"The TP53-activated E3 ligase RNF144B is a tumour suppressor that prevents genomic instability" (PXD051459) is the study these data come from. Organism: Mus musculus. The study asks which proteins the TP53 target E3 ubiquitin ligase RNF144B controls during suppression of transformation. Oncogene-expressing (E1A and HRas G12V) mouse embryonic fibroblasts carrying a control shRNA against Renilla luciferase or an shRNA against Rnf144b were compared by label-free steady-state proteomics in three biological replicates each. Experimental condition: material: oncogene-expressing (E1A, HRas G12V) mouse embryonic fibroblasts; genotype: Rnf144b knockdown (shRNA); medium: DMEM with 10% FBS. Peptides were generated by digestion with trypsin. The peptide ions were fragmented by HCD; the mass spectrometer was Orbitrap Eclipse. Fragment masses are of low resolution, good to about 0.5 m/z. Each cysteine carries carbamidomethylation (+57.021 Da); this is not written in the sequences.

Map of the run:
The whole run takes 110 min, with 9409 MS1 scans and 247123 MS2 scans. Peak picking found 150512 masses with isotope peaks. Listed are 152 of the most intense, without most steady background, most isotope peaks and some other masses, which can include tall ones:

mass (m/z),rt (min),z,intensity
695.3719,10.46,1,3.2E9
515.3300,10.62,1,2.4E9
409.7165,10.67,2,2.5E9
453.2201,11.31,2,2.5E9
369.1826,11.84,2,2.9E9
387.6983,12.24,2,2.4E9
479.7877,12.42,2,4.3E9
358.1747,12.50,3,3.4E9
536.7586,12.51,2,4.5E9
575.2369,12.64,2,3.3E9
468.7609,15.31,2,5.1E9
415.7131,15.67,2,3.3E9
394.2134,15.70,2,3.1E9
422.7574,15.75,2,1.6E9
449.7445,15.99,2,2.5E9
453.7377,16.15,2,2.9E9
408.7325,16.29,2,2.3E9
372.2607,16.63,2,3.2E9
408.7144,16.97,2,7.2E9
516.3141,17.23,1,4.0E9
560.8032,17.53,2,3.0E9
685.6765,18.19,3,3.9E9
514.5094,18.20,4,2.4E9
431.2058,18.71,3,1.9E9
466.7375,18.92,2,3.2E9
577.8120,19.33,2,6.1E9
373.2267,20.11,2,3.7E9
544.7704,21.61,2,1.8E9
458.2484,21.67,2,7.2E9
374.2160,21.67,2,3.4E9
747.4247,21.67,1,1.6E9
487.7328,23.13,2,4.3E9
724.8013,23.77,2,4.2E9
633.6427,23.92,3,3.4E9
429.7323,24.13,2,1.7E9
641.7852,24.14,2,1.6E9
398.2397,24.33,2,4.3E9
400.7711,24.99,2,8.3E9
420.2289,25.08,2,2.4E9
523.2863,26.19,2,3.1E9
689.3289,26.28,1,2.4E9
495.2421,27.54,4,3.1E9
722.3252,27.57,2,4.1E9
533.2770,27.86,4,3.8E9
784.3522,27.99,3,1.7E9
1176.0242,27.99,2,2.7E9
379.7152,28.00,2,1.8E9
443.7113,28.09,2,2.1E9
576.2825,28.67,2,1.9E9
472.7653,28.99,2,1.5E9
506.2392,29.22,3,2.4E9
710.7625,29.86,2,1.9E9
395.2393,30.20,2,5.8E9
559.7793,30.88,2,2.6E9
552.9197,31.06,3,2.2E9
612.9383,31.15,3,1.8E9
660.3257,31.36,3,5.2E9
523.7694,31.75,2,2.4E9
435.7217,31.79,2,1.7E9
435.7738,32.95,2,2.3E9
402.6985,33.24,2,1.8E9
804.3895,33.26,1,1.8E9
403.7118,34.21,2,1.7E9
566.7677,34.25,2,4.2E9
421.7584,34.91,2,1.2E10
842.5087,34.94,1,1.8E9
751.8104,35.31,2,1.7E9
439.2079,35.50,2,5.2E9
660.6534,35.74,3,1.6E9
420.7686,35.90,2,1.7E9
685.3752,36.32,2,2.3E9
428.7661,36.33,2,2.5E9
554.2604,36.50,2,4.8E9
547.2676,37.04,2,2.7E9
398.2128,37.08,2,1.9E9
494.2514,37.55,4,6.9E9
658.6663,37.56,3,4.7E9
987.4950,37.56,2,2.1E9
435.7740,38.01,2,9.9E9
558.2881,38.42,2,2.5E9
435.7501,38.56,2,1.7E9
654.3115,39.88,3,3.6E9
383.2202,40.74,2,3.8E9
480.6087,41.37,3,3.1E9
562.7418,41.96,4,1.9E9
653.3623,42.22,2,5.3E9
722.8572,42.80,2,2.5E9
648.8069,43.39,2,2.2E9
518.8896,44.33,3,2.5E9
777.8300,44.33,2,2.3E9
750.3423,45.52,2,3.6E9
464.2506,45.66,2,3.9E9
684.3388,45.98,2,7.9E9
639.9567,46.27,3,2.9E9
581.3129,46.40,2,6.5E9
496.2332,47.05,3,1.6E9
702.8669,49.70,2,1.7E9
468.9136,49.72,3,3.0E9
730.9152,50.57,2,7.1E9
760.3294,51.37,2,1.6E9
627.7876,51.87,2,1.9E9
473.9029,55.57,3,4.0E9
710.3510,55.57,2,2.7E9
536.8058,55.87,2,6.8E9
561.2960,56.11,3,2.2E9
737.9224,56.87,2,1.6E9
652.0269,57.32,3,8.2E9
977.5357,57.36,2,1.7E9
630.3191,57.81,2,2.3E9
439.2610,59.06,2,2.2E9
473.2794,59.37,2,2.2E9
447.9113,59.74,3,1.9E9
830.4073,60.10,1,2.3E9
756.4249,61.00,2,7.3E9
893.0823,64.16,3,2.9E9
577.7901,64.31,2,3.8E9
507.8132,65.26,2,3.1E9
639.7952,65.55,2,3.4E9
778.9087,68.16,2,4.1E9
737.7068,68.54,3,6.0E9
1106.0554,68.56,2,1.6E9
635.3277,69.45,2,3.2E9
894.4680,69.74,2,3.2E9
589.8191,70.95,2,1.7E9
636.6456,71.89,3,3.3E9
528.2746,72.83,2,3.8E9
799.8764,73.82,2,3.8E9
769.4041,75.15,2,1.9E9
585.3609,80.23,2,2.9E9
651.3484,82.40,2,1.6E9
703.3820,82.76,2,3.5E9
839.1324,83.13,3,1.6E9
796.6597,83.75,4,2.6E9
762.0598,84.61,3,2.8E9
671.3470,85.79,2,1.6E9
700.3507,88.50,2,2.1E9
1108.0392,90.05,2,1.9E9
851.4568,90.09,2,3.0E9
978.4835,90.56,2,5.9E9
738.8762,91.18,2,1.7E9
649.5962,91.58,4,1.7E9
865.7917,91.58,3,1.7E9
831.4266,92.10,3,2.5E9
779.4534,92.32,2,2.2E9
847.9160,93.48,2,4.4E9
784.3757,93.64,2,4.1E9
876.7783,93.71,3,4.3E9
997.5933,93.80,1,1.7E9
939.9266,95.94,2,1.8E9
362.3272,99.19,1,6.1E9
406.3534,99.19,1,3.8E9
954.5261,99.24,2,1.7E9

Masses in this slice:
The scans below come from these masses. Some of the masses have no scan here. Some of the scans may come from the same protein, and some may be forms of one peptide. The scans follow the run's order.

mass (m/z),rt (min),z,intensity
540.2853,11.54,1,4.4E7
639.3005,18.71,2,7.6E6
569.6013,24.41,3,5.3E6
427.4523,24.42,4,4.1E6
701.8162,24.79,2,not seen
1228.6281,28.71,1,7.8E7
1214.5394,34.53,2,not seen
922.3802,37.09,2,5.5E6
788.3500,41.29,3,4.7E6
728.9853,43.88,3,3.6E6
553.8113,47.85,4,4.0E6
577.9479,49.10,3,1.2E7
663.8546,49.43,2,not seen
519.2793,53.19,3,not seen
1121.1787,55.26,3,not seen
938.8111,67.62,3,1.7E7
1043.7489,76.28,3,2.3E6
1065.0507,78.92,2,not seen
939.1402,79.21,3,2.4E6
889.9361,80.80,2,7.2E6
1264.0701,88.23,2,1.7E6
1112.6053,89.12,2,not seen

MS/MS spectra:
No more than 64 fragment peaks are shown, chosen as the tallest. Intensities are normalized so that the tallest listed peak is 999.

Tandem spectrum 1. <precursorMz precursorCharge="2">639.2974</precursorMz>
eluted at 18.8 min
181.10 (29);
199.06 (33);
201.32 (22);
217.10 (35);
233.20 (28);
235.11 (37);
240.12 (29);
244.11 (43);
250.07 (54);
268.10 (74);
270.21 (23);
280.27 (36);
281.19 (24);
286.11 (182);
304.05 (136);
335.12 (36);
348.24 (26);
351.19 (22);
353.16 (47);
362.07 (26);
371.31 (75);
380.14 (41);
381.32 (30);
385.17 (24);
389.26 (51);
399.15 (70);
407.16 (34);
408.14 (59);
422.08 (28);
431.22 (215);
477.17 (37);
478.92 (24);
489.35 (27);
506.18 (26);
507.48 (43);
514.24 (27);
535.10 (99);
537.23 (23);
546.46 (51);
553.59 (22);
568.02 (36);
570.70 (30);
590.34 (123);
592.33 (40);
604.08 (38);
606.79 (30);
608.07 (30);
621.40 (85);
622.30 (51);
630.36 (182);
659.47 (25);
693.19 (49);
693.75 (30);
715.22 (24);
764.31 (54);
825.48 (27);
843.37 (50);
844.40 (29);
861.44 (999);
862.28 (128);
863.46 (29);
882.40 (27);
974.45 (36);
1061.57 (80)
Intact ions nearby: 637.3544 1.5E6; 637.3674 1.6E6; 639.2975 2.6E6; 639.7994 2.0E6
Top hit: ESSLPATDESNK
P(correct): 0.99
Other contenders: -
Source protein: Probable JmjC domain-containing histone demethylation protein 2C (Jmjd1c, Q69ZK6)
Matched peaks:
861.44  y8
431.22  y8^2+
630.36  p-H2O^2+
286.11  b3-H2O
304.05  b3
862.28  y8 isotope
1061.57  y10
399.15  b4-H2O
764.31  y7
389.26  a4
843.37  y8-H2O
693.19  y6
244.11  y2-NH3
592.33  y5
477.17  y4
974.45  y9
217.10  b2
199.06  b2-H2O
514.24  b5
348.24  y3

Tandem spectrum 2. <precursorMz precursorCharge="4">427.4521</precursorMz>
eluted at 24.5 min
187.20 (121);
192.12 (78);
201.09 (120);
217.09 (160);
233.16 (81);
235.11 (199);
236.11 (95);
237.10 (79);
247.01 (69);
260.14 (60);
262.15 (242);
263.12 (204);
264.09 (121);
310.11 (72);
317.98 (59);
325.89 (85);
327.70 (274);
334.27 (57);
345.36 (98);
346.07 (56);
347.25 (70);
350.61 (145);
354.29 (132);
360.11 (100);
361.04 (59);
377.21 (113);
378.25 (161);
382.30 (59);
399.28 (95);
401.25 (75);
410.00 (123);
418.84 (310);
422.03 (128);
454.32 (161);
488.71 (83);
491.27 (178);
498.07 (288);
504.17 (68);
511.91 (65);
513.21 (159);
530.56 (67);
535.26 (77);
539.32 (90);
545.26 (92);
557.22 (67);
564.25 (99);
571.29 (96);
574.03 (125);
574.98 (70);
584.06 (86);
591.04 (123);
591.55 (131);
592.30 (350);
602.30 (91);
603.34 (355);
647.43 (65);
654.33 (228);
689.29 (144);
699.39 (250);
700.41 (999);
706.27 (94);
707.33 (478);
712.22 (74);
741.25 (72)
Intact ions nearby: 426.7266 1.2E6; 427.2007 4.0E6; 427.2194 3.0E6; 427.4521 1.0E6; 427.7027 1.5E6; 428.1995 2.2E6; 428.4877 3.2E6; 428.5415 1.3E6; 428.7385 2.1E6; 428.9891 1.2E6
Top hit: YTLFSTSAEGHNHSR
P(correct): 0.99
Other contenders: -
Source protein: Gem-associated protein 5 (Gemin5, Q8BX17)
Matched peaks:
707.33  y6
418.84  y7^2+
498.07  y9^2+
262.15  y2
378.25  b3
454.32  y8^2+
513.21  y4
689.29  y6-H2O
354.29  y6^2+
399.28  y3
325.89  y5^2+
247.01  b2-H2O

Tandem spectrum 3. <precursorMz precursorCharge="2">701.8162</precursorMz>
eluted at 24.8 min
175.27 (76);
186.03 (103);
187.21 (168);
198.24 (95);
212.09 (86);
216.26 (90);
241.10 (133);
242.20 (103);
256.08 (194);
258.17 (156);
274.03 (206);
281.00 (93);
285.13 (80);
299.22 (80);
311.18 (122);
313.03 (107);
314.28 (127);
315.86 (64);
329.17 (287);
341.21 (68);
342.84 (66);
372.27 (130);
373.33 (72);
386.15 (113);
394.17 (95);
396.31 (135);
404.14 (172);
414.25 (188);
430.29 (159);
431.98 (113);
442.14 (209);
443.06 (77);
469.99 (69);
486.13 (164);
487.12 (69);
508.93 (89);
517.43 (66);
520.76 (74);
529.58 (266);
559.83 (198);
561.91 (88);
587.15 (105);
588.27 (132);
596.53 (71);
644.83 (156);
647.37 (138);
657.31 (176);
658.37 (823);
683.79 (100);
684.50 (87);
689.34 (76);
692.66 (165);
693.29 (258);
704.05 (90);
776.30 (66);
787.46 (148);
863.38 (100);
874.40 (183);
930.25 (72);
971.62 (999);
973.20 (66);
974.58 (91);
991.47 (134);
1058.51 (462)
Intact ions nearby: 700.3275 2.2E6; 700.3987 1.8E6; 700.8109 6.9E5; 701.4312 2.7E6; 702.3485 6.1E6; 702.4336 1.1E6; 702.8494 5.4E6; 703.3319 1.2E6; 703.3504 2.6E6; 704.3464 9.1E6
Top hit: ASGESPSEPMPTGR
P(correct): 0.99
Other contenders: -
Source protein: DIS3-like exonuclease 1 (Dis3l, Q8C0S1)
Matched peaks:
971.62  y9
658.37  y6
1058.51  y10
414.25  b5-H2O
874.40  y8
404.14  a5
430.29  y4
787.46  y7
588.27  a7
216.26  b3
175.27  y1
520.76  y10-H2O^2+

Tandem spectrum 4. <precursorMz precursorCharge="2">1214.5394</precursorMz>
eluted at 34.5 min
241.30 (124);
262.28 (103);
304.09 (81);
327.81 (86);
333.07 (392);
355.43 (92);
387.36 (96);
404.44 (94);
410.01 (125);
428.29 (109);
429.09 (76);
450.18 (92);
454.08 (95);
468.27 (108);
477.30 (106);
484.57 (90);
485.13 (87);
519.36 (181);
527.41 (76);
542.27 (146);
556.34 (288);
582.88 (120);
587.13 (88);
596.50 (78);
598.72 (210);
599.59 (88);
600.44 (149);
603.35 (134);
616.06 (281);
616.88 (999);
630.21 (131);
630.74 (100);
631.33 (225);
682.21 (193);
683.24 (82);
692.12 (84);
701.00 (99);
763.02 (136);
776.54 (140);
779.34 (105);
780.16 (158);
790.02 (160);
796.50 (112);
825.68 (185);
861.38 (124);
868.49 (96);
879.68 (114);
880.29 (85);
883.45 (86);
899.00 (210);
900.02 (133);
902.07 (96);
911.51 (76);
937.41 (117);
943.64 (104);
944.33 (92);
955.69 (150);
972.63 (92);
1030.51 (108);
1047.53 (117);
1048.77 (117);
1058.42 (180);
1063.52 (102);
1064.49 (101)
Top hit: TRENECHFYAGGQVYPGEASR
P(correct): 0.99
Other contenders: -
Source protein: Peroxiredoxin-4 (Prdx4, O08807)
Matched peaks:
333.07  y3
616.06  y6
630.21  b5
779.34  y7
1063.52  y10
596.50  y12^2+

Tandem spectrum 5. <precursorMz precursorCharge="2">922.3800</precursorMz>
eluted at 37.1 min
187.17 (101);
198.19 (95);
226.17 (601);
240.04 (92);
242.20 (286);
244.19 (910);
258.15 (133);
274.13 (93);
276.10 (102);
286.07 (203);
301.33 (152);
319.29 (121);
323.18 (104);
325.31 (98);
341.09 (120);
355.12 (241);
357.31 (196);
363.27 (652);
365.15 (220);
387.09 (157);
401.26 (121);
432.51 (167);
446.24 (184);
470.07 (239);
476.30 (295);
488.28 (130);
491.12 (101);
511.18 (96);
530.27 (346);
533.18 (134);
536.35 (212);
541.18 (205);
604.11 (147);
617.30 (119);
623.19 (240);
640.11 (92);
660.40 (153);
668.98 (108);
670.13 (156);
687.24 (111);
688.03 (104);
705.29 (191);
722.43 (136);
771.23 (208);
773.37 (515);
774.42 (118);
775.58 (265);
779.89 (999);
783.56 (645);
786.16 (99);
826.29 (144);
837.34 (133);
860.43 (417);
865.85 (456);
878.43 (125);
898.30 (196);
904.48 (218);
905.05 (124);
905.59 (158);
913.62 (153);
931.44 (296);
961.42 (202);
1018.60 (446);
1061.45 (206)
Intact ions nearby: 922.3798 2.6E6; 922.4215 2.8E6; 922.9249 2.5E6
Top hit: LKDEDDDDDCFISEK
P(correct): 0.99
Other contenders: -
Source protein: Structural maintenance of chromosomes flexible hinge domain-containing protein 1 (Smchd1, Q6P5D8)
Matched peaks:
363.27  y3
783.56  y6
865.85  y14^2+
476.30  y4
242.20  b2
1061.45  b9
357.31  b3
898.30  y7
913.62  p-H2O^2+
258.15  y2-H2O
276.10  y2

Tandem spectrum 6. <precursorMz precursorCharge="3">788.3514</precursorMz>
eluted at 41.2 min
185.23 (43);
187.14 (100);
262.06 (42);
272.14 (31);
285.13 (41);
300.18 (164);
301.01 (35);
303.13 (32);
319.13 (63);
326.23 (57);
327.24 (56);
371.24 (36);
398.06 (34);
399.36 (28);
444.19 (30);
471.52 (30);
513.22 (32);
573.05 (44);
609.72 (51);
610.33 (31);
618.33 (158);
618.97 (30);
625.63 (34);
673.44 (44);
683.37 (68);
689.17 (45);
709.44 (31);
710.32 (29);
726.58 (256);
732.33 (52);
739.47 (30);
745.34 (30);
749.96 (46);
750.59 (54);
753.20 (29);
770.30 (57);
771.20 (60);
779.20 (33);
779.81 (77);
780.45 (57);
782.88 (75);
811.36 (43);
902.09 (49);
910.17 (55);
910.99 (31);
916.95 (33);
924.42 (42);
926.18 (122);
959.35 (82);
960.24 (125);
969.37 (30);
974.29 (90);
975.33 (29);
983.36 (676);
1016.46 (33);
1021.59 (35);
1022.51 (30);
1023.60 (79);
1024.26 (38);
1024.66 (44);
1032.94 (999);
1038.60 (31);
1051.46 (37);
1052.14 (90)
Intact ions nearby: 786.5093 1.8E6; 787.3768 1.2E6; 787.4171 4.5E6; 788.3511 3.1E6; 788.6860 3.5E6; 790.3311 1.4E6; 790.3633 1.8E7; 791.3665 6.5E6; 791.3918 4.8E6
Top hit: DAIVNCLDEDRQREEEEDK
P(correct): 0.90
Other contenders: -
Source protein: MICAL-like protein 1 (Micall1, Q8BGT6)
Matched peaks:
1032.94  y16^2+
983.36  y15^2+
726.58  y17^3+
300.18  b3
926.18  y14^2+
187.14  b2
974.29  y15-H2O^2+ or y15-NH3^2+
673.44  b6
262.06  y2
1051.46  b17^2+
513.22  b5
272.14  a3
399.36  b4

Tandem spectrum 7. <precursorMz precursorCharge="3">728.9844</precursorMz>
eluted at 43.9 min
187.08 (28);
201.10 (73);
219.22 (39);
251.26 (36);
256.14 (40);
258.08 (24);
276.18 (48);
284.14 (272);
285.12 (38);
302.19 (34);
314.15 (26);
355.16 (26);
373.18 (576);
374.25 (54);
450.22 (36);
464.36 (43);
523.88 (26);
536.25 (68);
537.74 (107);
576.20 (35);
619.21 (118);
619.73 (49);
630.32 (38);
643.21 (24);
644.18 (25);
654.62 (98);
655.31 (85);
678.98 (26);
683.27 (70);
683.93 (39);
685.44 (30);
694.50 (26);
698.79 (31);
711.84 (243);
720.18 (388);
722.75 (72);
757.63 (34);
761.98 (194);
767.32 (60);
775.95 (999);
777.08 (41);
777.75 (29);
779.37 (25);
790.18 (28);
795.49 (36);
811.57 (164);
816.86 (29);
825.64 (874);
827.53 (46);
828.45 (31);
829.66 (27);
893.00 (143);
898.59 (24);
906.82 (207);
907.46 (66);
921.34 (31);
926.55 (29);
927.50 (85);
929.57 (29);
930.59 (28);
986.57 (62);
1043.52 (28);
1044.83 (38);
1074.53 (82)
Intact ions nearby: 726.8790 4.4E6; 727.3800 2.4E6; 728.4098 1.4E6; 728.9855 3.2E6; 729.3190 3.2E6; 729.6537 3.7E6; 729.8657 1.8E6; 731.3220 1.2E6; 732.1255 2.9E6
Compared with scan 4, the neutral mass is about 243.13 Da lighter. Shared peaks include scan 4's b5. Shifted by that mass: that scan's y6 to 373.18 (y4 here), y7 to 536.25 (y5 here).
Top hit: TRENECHFYAGGQVYPGEA
P(correct): 0.99
Other contenders: -
Source protein: Peroxiredoxin-4 (Prdx4, O08807)
Matched peaks:
775.95  b13^2+
825.64  b14^2+
373.18  y4
711.84  b12^2+
906.82  b15^2+
619.21  b9^2+
537.74  b8^2+
654.62  b10^2+
927.50  b7
1074.53  b8
201.10  y2-H2O
536.25  y5
374.25  y4 isotope
276.18  y3
219.22  y2
630.32  b5
355.16  y4-H2O

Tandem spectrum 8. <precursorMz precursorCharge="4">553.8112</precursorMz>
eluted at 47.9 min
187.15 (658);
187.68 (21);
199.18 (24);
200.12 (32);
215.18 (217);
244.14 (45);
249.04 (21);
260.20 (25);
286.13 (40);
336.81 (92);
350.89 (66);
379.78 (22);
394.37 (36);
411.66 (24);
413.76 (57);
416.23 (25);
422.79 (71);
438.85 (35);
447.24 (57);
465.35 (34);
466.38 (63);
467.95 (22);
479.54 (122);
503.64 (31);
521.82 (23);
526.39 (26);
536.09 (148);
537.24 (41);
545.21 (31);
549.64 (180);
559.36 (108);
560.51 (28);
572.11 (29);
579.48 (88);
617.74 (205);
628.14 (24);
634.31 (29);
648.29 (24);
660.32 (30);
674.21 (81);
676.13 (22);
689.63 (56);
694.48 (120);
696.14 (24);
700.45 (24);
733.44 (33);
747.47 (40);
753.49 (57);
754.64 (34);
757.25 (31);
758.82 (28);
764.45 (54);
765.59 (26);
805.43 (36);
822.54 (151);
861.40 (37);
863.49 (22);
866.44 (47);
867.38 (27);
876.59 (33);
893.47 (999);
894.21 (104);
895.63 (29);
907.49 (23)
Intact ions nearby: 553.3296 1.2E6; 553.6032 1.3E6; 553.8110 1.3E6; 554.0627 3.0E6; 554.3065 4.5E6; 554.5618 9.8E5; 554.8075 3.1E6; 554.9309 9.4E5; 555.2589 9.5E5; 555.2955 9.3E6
Top hit: IRPVPHSGLIYIIGHPEGEK
P(correct): 0.99
Other contenders: -
Source protein: Serine protease FAM111A (Fam111a, Q9D2L9)
Matched peaks:
617.74  b11^2+
549.64  p-H2O^4+
536.09  b10^2+
479.54  b9^2+
559.36  y5
674.21  b12^2+
466.38  b4
753.49  y7
866.44  y8
754.64  y7 isotope
560.51  y5 isotope
867.38  y8 isotope
700.45  b6

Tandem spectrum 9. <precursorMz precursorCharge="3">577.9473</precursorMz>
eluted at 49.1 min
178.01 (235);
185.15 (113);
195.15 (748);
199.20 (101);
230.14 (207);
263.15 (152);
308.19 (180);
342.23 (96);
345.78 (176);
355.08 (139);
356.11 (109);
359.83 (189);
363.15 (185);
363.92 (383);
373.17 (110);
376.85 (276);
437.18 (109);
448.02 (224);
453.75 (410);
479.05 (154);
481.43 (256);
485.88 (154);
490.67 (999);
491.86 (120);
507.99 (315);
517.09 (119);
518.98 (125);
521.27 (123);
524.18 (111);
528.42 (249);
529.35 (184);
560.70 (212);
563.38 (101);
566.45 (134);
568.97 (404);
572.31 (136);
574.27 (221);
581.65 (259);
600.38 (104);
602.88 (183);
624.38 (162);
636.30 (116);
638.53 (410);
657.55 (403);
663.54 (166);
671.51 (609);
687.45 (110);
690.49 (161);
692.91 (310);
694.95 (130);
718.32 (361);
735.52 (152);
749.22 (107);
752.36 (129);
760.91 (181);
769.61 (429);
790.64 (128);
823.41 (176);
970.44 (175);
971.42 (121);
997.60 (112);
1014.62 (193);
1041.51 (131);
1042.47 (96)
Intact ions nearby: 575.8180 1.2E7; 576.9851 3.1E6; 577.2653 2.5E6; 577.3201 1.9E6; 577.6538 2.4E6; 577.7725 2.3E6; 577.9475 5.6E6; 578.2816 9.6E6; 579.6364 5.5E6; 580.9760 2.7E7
Top hit: GHLESGHPELFHQLM
P(correct): 0.99
Other contenders: -
Source protein: Gem-associated protein 5 (Gemin5, Q8BX17)
Matched peaks:
490.67  b13^3+
195.15  b2
671.51  b12^2+
769.61  y13^2+
657.55  y5-H2O
718.32  b7
507.99  y8^2+
528.42  y4
1014.62  y8
359.83  b7^2+
602.88  b11^2+
308.19  b3
735.52  b13^2+
263.15  y2
572.31  p-H2O^3+
524.18  b5
437.18  b4
563.38  b6-H2O

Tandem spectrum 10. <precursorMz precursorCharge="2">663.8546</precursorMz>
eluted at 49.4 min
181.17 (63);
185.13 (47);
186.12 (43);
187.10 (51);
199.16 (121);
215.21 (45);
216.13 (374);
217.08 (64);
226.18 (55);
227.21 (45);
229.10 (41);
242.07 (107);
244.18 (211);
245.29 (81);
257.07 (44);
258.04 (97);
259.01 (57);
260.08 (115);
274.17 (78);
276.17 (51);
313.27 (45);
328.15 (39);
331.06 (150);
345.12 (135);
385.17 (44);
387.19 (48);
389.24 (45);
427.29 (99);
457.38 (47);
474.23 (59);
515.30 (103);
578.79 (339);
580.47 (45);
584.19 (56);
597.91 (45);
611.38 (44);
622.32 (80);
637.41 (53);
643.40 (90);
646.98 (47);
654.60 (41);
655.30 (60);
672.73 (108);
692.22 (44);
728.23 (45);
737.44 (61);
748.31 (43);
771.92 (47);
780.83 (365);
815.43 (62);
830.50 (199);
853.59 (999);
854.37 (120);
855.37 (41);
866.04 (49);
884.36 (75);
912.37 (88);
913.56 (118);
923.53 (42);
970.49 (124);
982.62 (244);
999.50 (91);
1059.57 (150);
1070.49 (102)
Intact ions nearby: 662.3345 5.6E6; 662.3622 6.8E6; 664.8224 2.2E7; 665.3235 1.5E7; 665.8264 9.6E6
Top hit: SQEEPIQQLVR
P(correct): 0.99
Other contenders: -
Source protein: Probable RNA polymerase II nuclear localization protein SLC7A6OS (Slc7a6os, Q7TPE5)
Matched peaks:
853.59  y7
216.13  b2
982.62  y8
345.12  b3
199.16  b2-NH3
515.30  y4
427.29  y7^2+
643.40  y5
274.17  y2
474.23  b4
387.19  y3
328.15  b3-NH3

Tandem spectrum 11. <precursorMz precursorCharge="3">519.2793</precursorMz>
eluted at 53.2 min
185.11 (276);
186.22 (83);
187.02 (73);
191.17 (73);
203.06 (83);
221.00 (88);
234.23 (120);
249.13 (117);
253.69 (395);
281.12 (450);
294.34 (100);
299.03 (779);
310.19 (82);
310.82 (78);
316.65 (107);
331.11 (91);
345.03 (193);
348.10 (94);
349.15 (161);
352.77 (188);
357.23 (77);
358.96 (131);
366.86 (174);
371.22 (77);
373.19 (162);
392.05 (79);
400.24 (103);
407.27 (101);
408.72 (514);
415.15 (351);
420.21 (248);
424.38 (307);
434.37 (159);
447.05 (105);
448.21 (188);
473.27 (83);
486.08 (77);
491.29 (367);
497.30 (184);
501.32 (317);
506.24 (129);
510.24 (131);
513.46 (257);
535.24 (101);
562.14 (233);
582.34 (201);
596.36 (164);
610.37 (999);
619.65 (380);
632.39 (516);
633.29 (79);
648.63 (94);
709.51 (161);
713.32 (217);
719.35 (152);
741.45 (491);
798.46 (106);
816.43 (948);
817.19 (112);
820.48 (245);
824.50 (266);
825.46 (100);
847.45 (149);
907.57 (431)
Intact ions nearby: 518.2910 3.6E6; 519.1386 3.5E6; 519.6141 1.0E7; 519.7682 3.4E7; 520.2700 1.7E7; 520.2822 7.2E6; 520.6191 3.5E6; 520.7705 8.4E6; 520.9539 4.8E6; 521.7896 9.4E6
Top hit: HRPDLLDFQSLSK
P(correct): 0.99
Other contenders: -
Source protein: MICAL-like protein 1 (Micall1, Q8BGT6)
Matched peaks:
253.69  b4^2+
424.38  b7^2+
824.50  y7
513.46  p-H2O^3+
562.14  b9^2+ or y5
366.86  b6^2+
373.19  b3-H2O
709.51  y6
434.37  y4
847.45  b7
506.24  b4
234.23  y2
294.34  b2
825.46  y7 isotope
310.19  b5^2+

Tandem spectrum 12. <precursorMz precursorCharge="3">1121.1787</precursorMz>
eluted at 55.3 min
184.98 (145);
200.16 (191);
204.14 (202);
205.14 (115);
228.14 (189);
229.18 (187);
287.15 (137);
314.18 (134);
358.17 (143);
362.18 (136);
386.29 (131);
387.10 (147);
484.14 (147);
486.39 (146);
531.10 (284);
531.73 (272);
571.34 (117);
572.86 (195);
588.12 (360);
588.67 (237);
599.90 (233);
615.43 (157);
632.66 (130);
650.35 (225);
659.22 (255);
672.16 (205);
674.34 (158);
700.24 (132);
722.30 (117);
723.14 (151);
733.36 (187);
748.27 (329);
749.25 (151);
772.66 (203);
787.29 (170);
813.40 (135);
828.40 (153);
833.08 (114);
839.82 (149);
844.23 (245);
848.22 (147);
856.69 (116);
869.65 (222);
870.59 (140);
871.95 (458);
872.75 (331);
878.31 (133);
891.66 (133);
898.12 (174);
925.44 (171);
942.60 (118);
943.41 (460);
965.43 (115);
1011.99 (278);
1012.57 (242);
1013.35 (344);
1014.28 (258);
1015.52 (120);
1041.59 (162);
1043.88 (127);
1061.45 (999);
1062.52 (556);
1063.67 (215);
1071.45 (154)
Top hit: VEEGAEGDGVASNTQVQASALSPTPSECPESQK with an M+2 precursor
P(correct): 0.85
Other contenders: -
Source protein: Opioid growth factor receptor (Ogfr, Q99PG2)
Matched peaks:
1061.45  y9
1062.52  y9 isotope
943.41  b10
871.95  b18^2+
588.12  y5
748.27  y6
844.23  b9
672.16  b7
787.29  b8
749.25  y6 isotope
358.17  b3
362.18  y3

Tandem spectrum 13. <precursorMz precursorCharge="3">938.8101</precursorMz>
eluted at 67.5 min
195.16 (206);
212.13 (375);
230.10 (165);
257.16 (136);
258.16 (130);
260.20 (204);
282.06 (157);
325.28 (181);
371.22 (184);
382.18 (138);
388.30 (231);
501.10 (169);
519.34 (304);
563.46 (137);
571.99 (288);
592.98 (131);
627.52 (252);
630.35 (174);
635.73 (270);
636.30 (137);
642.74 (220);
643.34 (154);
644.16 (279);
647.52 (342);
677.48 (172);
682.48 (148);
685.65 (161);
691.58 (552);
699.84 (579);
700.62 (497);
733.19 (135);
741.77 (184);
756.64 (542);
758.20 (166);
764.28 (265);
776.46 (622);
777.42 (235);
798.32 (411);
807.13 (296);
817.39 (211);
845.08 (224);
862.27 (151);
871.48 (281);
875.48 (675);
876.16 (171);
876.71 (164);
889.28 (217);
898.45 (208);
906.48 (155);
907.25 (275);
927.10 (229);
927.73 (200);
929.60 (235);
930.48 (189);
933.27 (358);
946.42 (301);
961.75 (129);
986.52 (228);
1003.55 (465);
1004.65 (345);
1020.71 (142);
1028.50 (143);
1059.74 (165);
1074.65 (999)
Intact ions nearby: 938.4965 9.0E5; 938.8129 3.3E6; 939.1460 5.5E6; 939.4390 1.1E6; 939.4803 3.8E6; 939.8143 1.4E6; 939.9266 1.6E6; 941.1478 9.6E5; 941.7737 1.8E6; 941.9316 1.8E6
Top hit: NPSTNFREPVQQLTQAQVEQMQLK
P(correct): 0.99
Other contenders: -
Source protein: Spermidine synthase (Srm, Q64674)
Matched peaks:
1074.65  y9
875.48  y7
776.46  y6
699.84  b12^2+
756.64  b13^2+
1003.55  y8
212.13  b2
1004.65  y8 isotope
647.52  y5
519.34  y4
946.42  b8
807.13  b14^2+
571.99  b10^2+
777.42  y6 isotope
388.30  y3
986.52  y8-NH3
817.39  b7
260.20  y2
371.22  y3-NH3
630.35  y5-NH3
906.48  b16^2+
643.34  b6-H2O
382.18  b4-H2O

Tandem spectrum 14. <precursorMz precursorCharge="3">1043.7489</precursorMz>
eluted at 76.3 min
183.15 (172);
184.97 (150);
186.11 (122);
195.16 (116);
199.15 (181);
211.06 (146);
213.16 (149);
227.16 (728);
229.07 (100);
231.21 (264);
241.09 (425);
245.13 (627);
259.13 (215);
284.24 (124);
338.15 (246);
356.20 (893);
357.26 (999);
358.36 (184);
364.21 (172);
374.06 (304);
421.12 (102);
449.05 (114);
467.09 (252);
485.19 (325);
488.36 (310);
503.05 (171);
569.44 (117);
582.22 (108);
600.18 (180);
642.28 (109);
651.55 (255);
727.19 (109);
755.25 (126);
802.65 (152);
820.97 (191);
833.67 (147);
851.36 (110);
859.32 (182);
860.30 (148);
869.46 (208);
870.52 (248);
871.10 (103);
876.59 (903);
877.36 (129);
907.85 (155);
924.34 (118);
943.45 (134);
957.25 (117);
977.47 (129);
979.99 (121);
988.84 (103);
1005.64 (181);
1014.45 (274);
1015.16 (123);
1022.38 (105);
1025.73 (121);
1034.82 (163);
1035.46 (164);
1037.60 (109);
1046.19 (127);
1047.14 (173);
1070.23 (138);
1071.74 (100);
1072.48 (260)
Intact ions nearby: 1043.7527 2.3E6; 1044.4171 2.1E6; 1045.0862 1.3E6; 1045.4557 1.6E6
Top hit: EEDEPEEEDEEEMGHAETYAEYMPIK
P(correct): 0.99
Other contenders: -
Source protein: Protein strawberry notch homolog 1 (Sbno1, Q689Z5)
Matched peaks:
357.26  y3
876.59  y22^3+ or y15-H2O^2+
356.20  b3-H2O
245.13  y4^2+
241.09  b2-H2O
485.19  b4-H2O
488.36  y4
374.06  b3
1014.45  y8 or y17^2+
651.55  y5
259.13  b2
820.97  y14^2+
358.36  y3 isotope
600.18  b5
503.05  b4
907.85  b15^2+
943.45  b16^2+
755.25  y13^2+
851.36  y7
582.22  b5-H2O

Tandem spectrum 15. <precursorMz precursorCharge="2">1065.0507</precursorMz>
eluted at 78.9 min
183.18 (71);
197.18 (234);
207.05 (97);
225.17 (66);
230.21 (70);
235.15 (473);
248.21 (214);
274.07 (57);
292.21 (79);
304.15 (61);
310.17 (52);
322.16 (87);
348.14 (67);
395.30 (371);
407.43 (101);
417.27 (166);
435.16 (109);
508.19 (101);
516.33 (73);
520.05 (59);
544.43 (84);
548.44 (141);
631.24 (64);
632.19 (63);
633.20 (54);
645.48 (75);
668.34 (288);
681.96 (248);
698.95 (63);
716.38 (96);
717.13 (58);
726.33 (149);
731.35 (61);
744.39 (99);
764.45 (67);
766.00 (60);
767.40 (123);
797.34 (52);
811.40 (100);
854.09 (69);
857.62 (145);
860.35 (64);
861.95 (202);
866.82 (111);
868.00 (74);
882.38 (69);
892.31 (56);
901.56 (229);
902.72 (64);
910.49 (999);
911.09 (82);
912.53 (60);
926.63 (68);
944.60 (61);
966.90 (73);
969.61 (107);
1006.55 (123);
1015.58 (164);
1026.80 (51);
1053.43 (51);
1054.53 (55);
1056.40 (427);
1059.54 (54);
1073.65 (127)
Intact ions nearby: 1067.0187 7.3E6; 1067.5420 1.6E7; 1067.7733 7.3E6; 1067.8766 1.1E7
Top hit: VPLPHSILSESSDVCLFTK
P(correct): 0.99
Other contenders: -
Source protein: Ribosomal L1 domain-containing protein 1 (Rsl1d1, Q8BVY0)
Matched peaks:
910.49  y16^2+
395.30  y3
668.34  y5
681.96  b13^2+
197.18  b2
248.21  y2
861.95  y15^2+
1015.58  y18^2+
726.33  b7-H2O
857.62  b8
1073.65  b10
767.40  y6
969.61  y8
407.43  b4
508.19  y4
811.40  b15^2+
744.39  b7
716.38  a7
544.43  b5
292.21  b3-H2O
516.33  a5
230.21  y2-H2O
882.38  y7
926.63  b9-H2O
631.24  b6
944.60  b9
310.17  b3

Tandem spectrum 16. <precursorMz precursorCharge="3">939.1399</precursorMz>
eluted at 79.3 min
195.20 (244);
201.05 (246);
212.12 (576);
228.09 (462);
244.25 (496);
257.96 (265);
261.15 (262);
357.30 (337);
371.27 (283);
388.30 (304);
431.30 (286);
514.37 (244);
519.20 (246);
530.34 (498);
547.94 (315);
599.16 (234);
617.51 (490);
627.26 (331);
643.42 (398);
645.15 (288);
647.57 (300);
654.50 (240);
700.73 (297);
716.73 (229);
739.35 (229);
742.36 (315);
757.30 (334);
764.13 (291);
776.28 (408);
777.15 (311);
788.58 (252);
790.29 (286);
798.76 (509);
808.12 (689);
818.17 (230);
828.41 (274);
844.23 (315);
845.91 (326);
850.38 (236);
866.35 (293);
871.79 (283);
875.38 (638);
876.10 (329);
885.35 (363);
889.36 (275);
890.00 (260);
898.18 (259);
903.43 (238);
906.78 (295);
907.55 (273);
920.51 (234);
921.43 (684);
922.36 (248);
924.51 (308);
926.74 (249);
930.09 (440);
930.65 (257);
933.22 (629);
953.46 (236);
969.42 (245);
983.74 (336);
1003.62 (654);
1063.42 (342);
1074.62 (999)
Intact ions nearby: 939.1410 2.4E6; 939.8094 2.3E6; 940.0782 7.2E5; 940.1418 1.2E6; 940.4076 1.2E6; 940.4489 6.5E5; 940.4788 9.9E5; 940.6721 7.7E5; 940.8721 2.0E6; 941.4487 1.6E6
Top hit: NPSTNFR[+0.9840]EPVQQLTQAQVEQMQLK
P(correct): 0.40
Other contenders: NPSTN[+0.9840]FREPVQQLTQAQVEQMQLK (0.35)
The peaks do not settle the modification site.
Source protein: Spermidine synthase (Srm, Q64674), if the peptide is right
Matched peaks, assuming the first:
1074.62  y9
1003.62  y8
875.38  y7
933.22  p-H2O^3+
212.12  b2
776.28  y6
757.30  b13^2+
388.30  y3
647.57  y5
700.73  b12^2+ or y12-NH3^2+
764.13  y13-H2O^2+
371.27  y3-NH3
871.79  b15^2+
898.18  b16-H2O^2+
519.20  y4
514.37  b5

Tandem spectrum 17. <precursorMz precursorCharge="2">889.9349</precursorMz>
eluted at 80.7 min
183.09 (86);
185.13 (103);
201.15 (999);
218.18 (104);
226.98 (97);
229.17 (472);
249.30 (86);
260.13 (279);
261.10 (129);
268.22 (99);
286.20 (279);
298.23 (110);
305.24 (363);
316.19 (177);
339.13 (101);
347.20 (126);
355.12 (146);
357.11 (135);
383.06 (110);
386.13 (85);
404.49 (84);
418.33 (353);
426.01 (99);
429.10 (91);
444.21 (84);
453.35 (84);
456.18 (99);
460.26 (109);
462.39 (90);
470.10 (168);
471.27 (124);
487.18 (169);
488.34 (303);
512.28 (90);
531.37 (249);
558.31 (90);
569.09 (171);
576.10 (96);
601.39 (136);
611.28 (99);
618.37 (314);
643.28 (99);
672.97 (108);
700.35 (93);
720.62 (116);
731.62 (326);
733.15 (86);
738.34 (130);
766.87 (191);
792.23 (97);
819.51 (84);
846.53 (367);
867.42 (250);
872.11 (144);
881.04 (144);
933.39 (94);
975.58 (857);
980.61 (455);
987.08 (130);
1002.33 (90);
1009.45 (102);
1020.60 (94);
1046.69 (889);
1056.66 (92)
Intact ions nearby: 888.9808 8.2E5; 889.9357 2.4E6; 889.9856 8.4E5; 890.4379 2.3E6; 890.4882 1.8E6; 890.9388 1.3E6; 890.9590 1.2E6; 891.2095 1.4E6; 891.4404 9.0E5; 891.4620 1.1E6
Top hit: DLSGDSGTAEDLSLLSAK
P(correct): 0.99
Other contenders: -
Source protein: Opioid growth factor receptor (Ogfr, Q99PG2)
Matched peaks:
201.15  a2
1046.69  y10
975.58  y9
229.17  b2
846.53  y8
305.24  y3
418.33  y4
731.62  y7
618.37  y6
488.34  b5 or y9^2+
531.37  y5
316.19  b3
355.12  b4-H2O
881.04  p-H2O^2+
601.39  y6-NH3
298.23  b3-H2O
460.26  a5
218.18  y2
933.39  b10

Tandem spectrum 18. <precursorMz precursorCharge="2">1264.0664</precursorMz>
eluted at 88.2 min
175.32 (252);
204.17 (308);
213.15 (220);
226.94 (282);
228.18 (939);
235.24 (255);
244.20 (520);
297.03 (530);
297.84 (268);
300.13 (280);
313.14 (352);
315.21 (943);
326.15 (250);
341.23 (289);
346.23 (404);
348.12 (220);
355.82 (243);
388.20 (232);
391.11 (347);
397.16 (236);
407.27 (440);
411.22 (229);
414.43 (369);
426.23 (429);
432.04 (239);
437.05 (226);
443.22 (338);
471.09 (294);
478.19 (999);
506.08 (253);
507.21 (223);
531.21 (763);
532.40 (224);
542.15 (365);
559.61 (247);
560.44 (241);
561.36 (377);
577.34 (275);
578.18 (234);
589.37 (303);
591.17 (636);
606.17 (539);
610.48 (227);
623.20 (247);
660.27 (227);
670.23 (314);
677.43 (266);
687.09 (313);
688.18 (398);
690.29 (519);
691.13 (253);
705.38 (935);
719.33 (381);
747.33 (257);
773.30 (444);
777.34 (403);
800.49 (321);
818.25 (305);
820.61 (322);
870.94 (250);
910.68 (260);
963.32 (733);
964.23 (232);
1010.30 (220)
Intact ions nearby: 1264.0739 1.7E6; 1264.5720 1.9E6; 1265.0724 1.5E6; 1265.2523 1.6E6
Top hit: VQADQYIPEEDIYGEMDNIER
P(correct): 0.99
Other contenders: -
Source protein: MICAL-like protein 1 (Micall1, Q8BGT6)
Matched peaks:
228.18  b2
705.38  b6
531.21  y4
963.32  y8
777.34  y6
688.18  b6-NH3
414.43  b4
542.15  b5
818.25  b7
677.43  a6
175.32  y1
397.16  b4-NH3
964.23  y8 isotope
532.40  y4 isotope

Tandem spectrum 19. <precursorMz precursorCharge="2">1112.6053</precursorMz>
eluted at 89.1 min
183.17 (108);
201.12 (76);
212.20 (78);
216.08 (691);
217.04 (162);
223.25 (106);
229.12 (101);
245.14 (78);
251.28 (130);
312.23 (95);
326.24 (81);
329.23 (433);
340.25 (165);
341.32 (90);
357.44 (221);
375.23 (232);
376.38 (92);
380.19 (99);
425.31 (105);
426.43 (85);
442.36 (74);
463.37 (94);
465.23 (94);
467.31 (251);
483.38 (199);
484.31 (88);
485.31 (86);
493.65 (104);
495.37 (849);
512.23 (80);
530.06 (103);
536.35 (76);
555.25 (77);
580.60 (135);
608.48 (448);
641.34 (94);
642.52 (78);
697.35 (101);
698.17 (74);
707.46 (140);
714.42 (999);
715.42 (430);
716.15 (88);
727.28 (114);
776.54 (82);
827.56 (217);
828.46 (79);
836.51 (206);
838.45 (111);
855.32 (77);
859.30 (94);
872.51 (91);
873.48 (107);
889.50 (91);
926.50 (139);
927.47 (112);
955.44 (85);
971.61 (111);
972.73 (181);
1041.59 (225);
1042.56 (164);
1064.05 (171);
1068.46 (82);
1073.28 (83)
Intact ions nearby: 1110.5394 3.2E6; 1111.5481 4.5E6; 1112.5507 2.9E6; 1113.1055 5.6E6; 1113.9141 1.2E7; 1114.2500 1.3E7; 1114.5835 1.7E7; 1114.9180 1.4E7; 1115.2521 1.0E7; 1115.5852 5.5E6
Top hit: TNILSSQQVIVDVLPNQPMK
P(correct): 0.99
Other contenders: -
Source protein: Structural maintenance of chromosomes flexible hinge domain-containing protein 1 (Smchd1, Q6P5D8)
Matched peaks:
714.42  y6
216.08  b2
329.23  b3
715.42  y6 isotope
375.23  y3
1041.59  y9
827.56  y7
1042.56  y9 isotope
926.50  y8
971.61  b9
425.31  b4-NH3
697.35  y6-NH3
312.23  b3-NH3
872.51  b8
512.23  b5-NH3
828.46  y7 isotope
855.32  b8-NH3
442.36  b4

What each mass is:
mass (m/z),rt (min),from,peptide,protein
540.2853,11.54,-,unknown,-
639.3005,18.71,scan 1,ESSLPATDESNK,Jmjd1c
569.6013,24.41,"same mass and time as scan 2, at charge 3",YTLFSTSAEGHNHSR,Gemin5
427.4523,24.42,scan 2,YTLFSTSAEGHNHSR,Gemin5
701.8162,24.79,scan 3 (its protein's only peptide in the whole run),ASGESPSEPMPTGR,Dis3l (rests on one peptide)
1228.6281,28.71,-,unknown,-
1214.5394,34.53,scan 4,TRENECHFYAGGQVYPGEASR,Prdx4
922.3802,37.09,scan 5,LKDEDDDDDCFISEK,Smchd1
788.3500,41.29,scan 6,DAIVNCLDEDRQREEEEDK,Micall1
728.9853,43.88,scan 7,TRENECHFYAGGQVYPGEA,Prdx4
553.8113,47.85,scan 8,IRPVPHSGLIYIIGHPEGEK,Fam111a
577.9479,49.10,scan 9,GHLESGHPELFHQLM,Gemin5
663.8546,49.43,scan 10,SQEEPIQQLVR,Slc7a6os
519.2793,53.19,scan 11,HRPDLLDFQSLSK,Micall1
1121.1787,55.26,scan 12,VEEGAEGDGVASNTQVQASALSPTPSECPESQK with an M+2 precursor,Ogfr
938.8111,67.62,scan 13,NPSTNFREPVQQLTQAQVEQMQLK,Srm
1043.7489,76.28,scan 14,EEDEPEEEDEEEMGHAETYAEYMPIK,Sbno1
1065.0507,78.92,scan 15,VPLPHSILSESSDVCLFTK,Rsl1d1
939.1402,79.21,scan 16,NPSTNFR[+0.9840]EPVQQLTQAQVEQMQLK (only a guess),"Srm, if the peptide is right"
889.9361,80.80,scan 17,DLSGDSGTAEDLSLLSAK,Ogfr
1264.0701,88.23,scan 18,VQADQYIPEEDIYGEMDNIER,Micall1
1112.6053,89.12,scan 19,TNILSSQQVIVDVLPNQPMK,Smchd1

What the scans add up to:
- Scans 2 and 9: 2 peptides of Gem-associated protein 5 (Gemin5, Q8BX17). These scans cover residues 321-335 and 911-925 of its 1502 residues.
- Scans 4 and 7: 2 peptides of Peroxiredoxin-4 (Prdx4, O08807). These scans cover residues 49-69 of its 274 residues.
- Scans 5 and 19: 2 peptides of Structural maintenance of chromosomes flexible hinge domain-containing protein 1 (Smchd1, Q6P5D8). These scans cover residues 449-463 and 1472-1491 of its 2007 residues.
- Scans 6, 11 and 18: 3 peptides of MICAL-like protein 1 (Micall1, Q8BGT6). These scans cover residues 44-56, 680-700 and 803-821 of its 870 residues.
- Scans 12 and 17: 2 peptides of Opioid growth factor receptor (Ogfr, Q99PG2). These scans cover residues 325-342 and 431-463 of its 633 residues.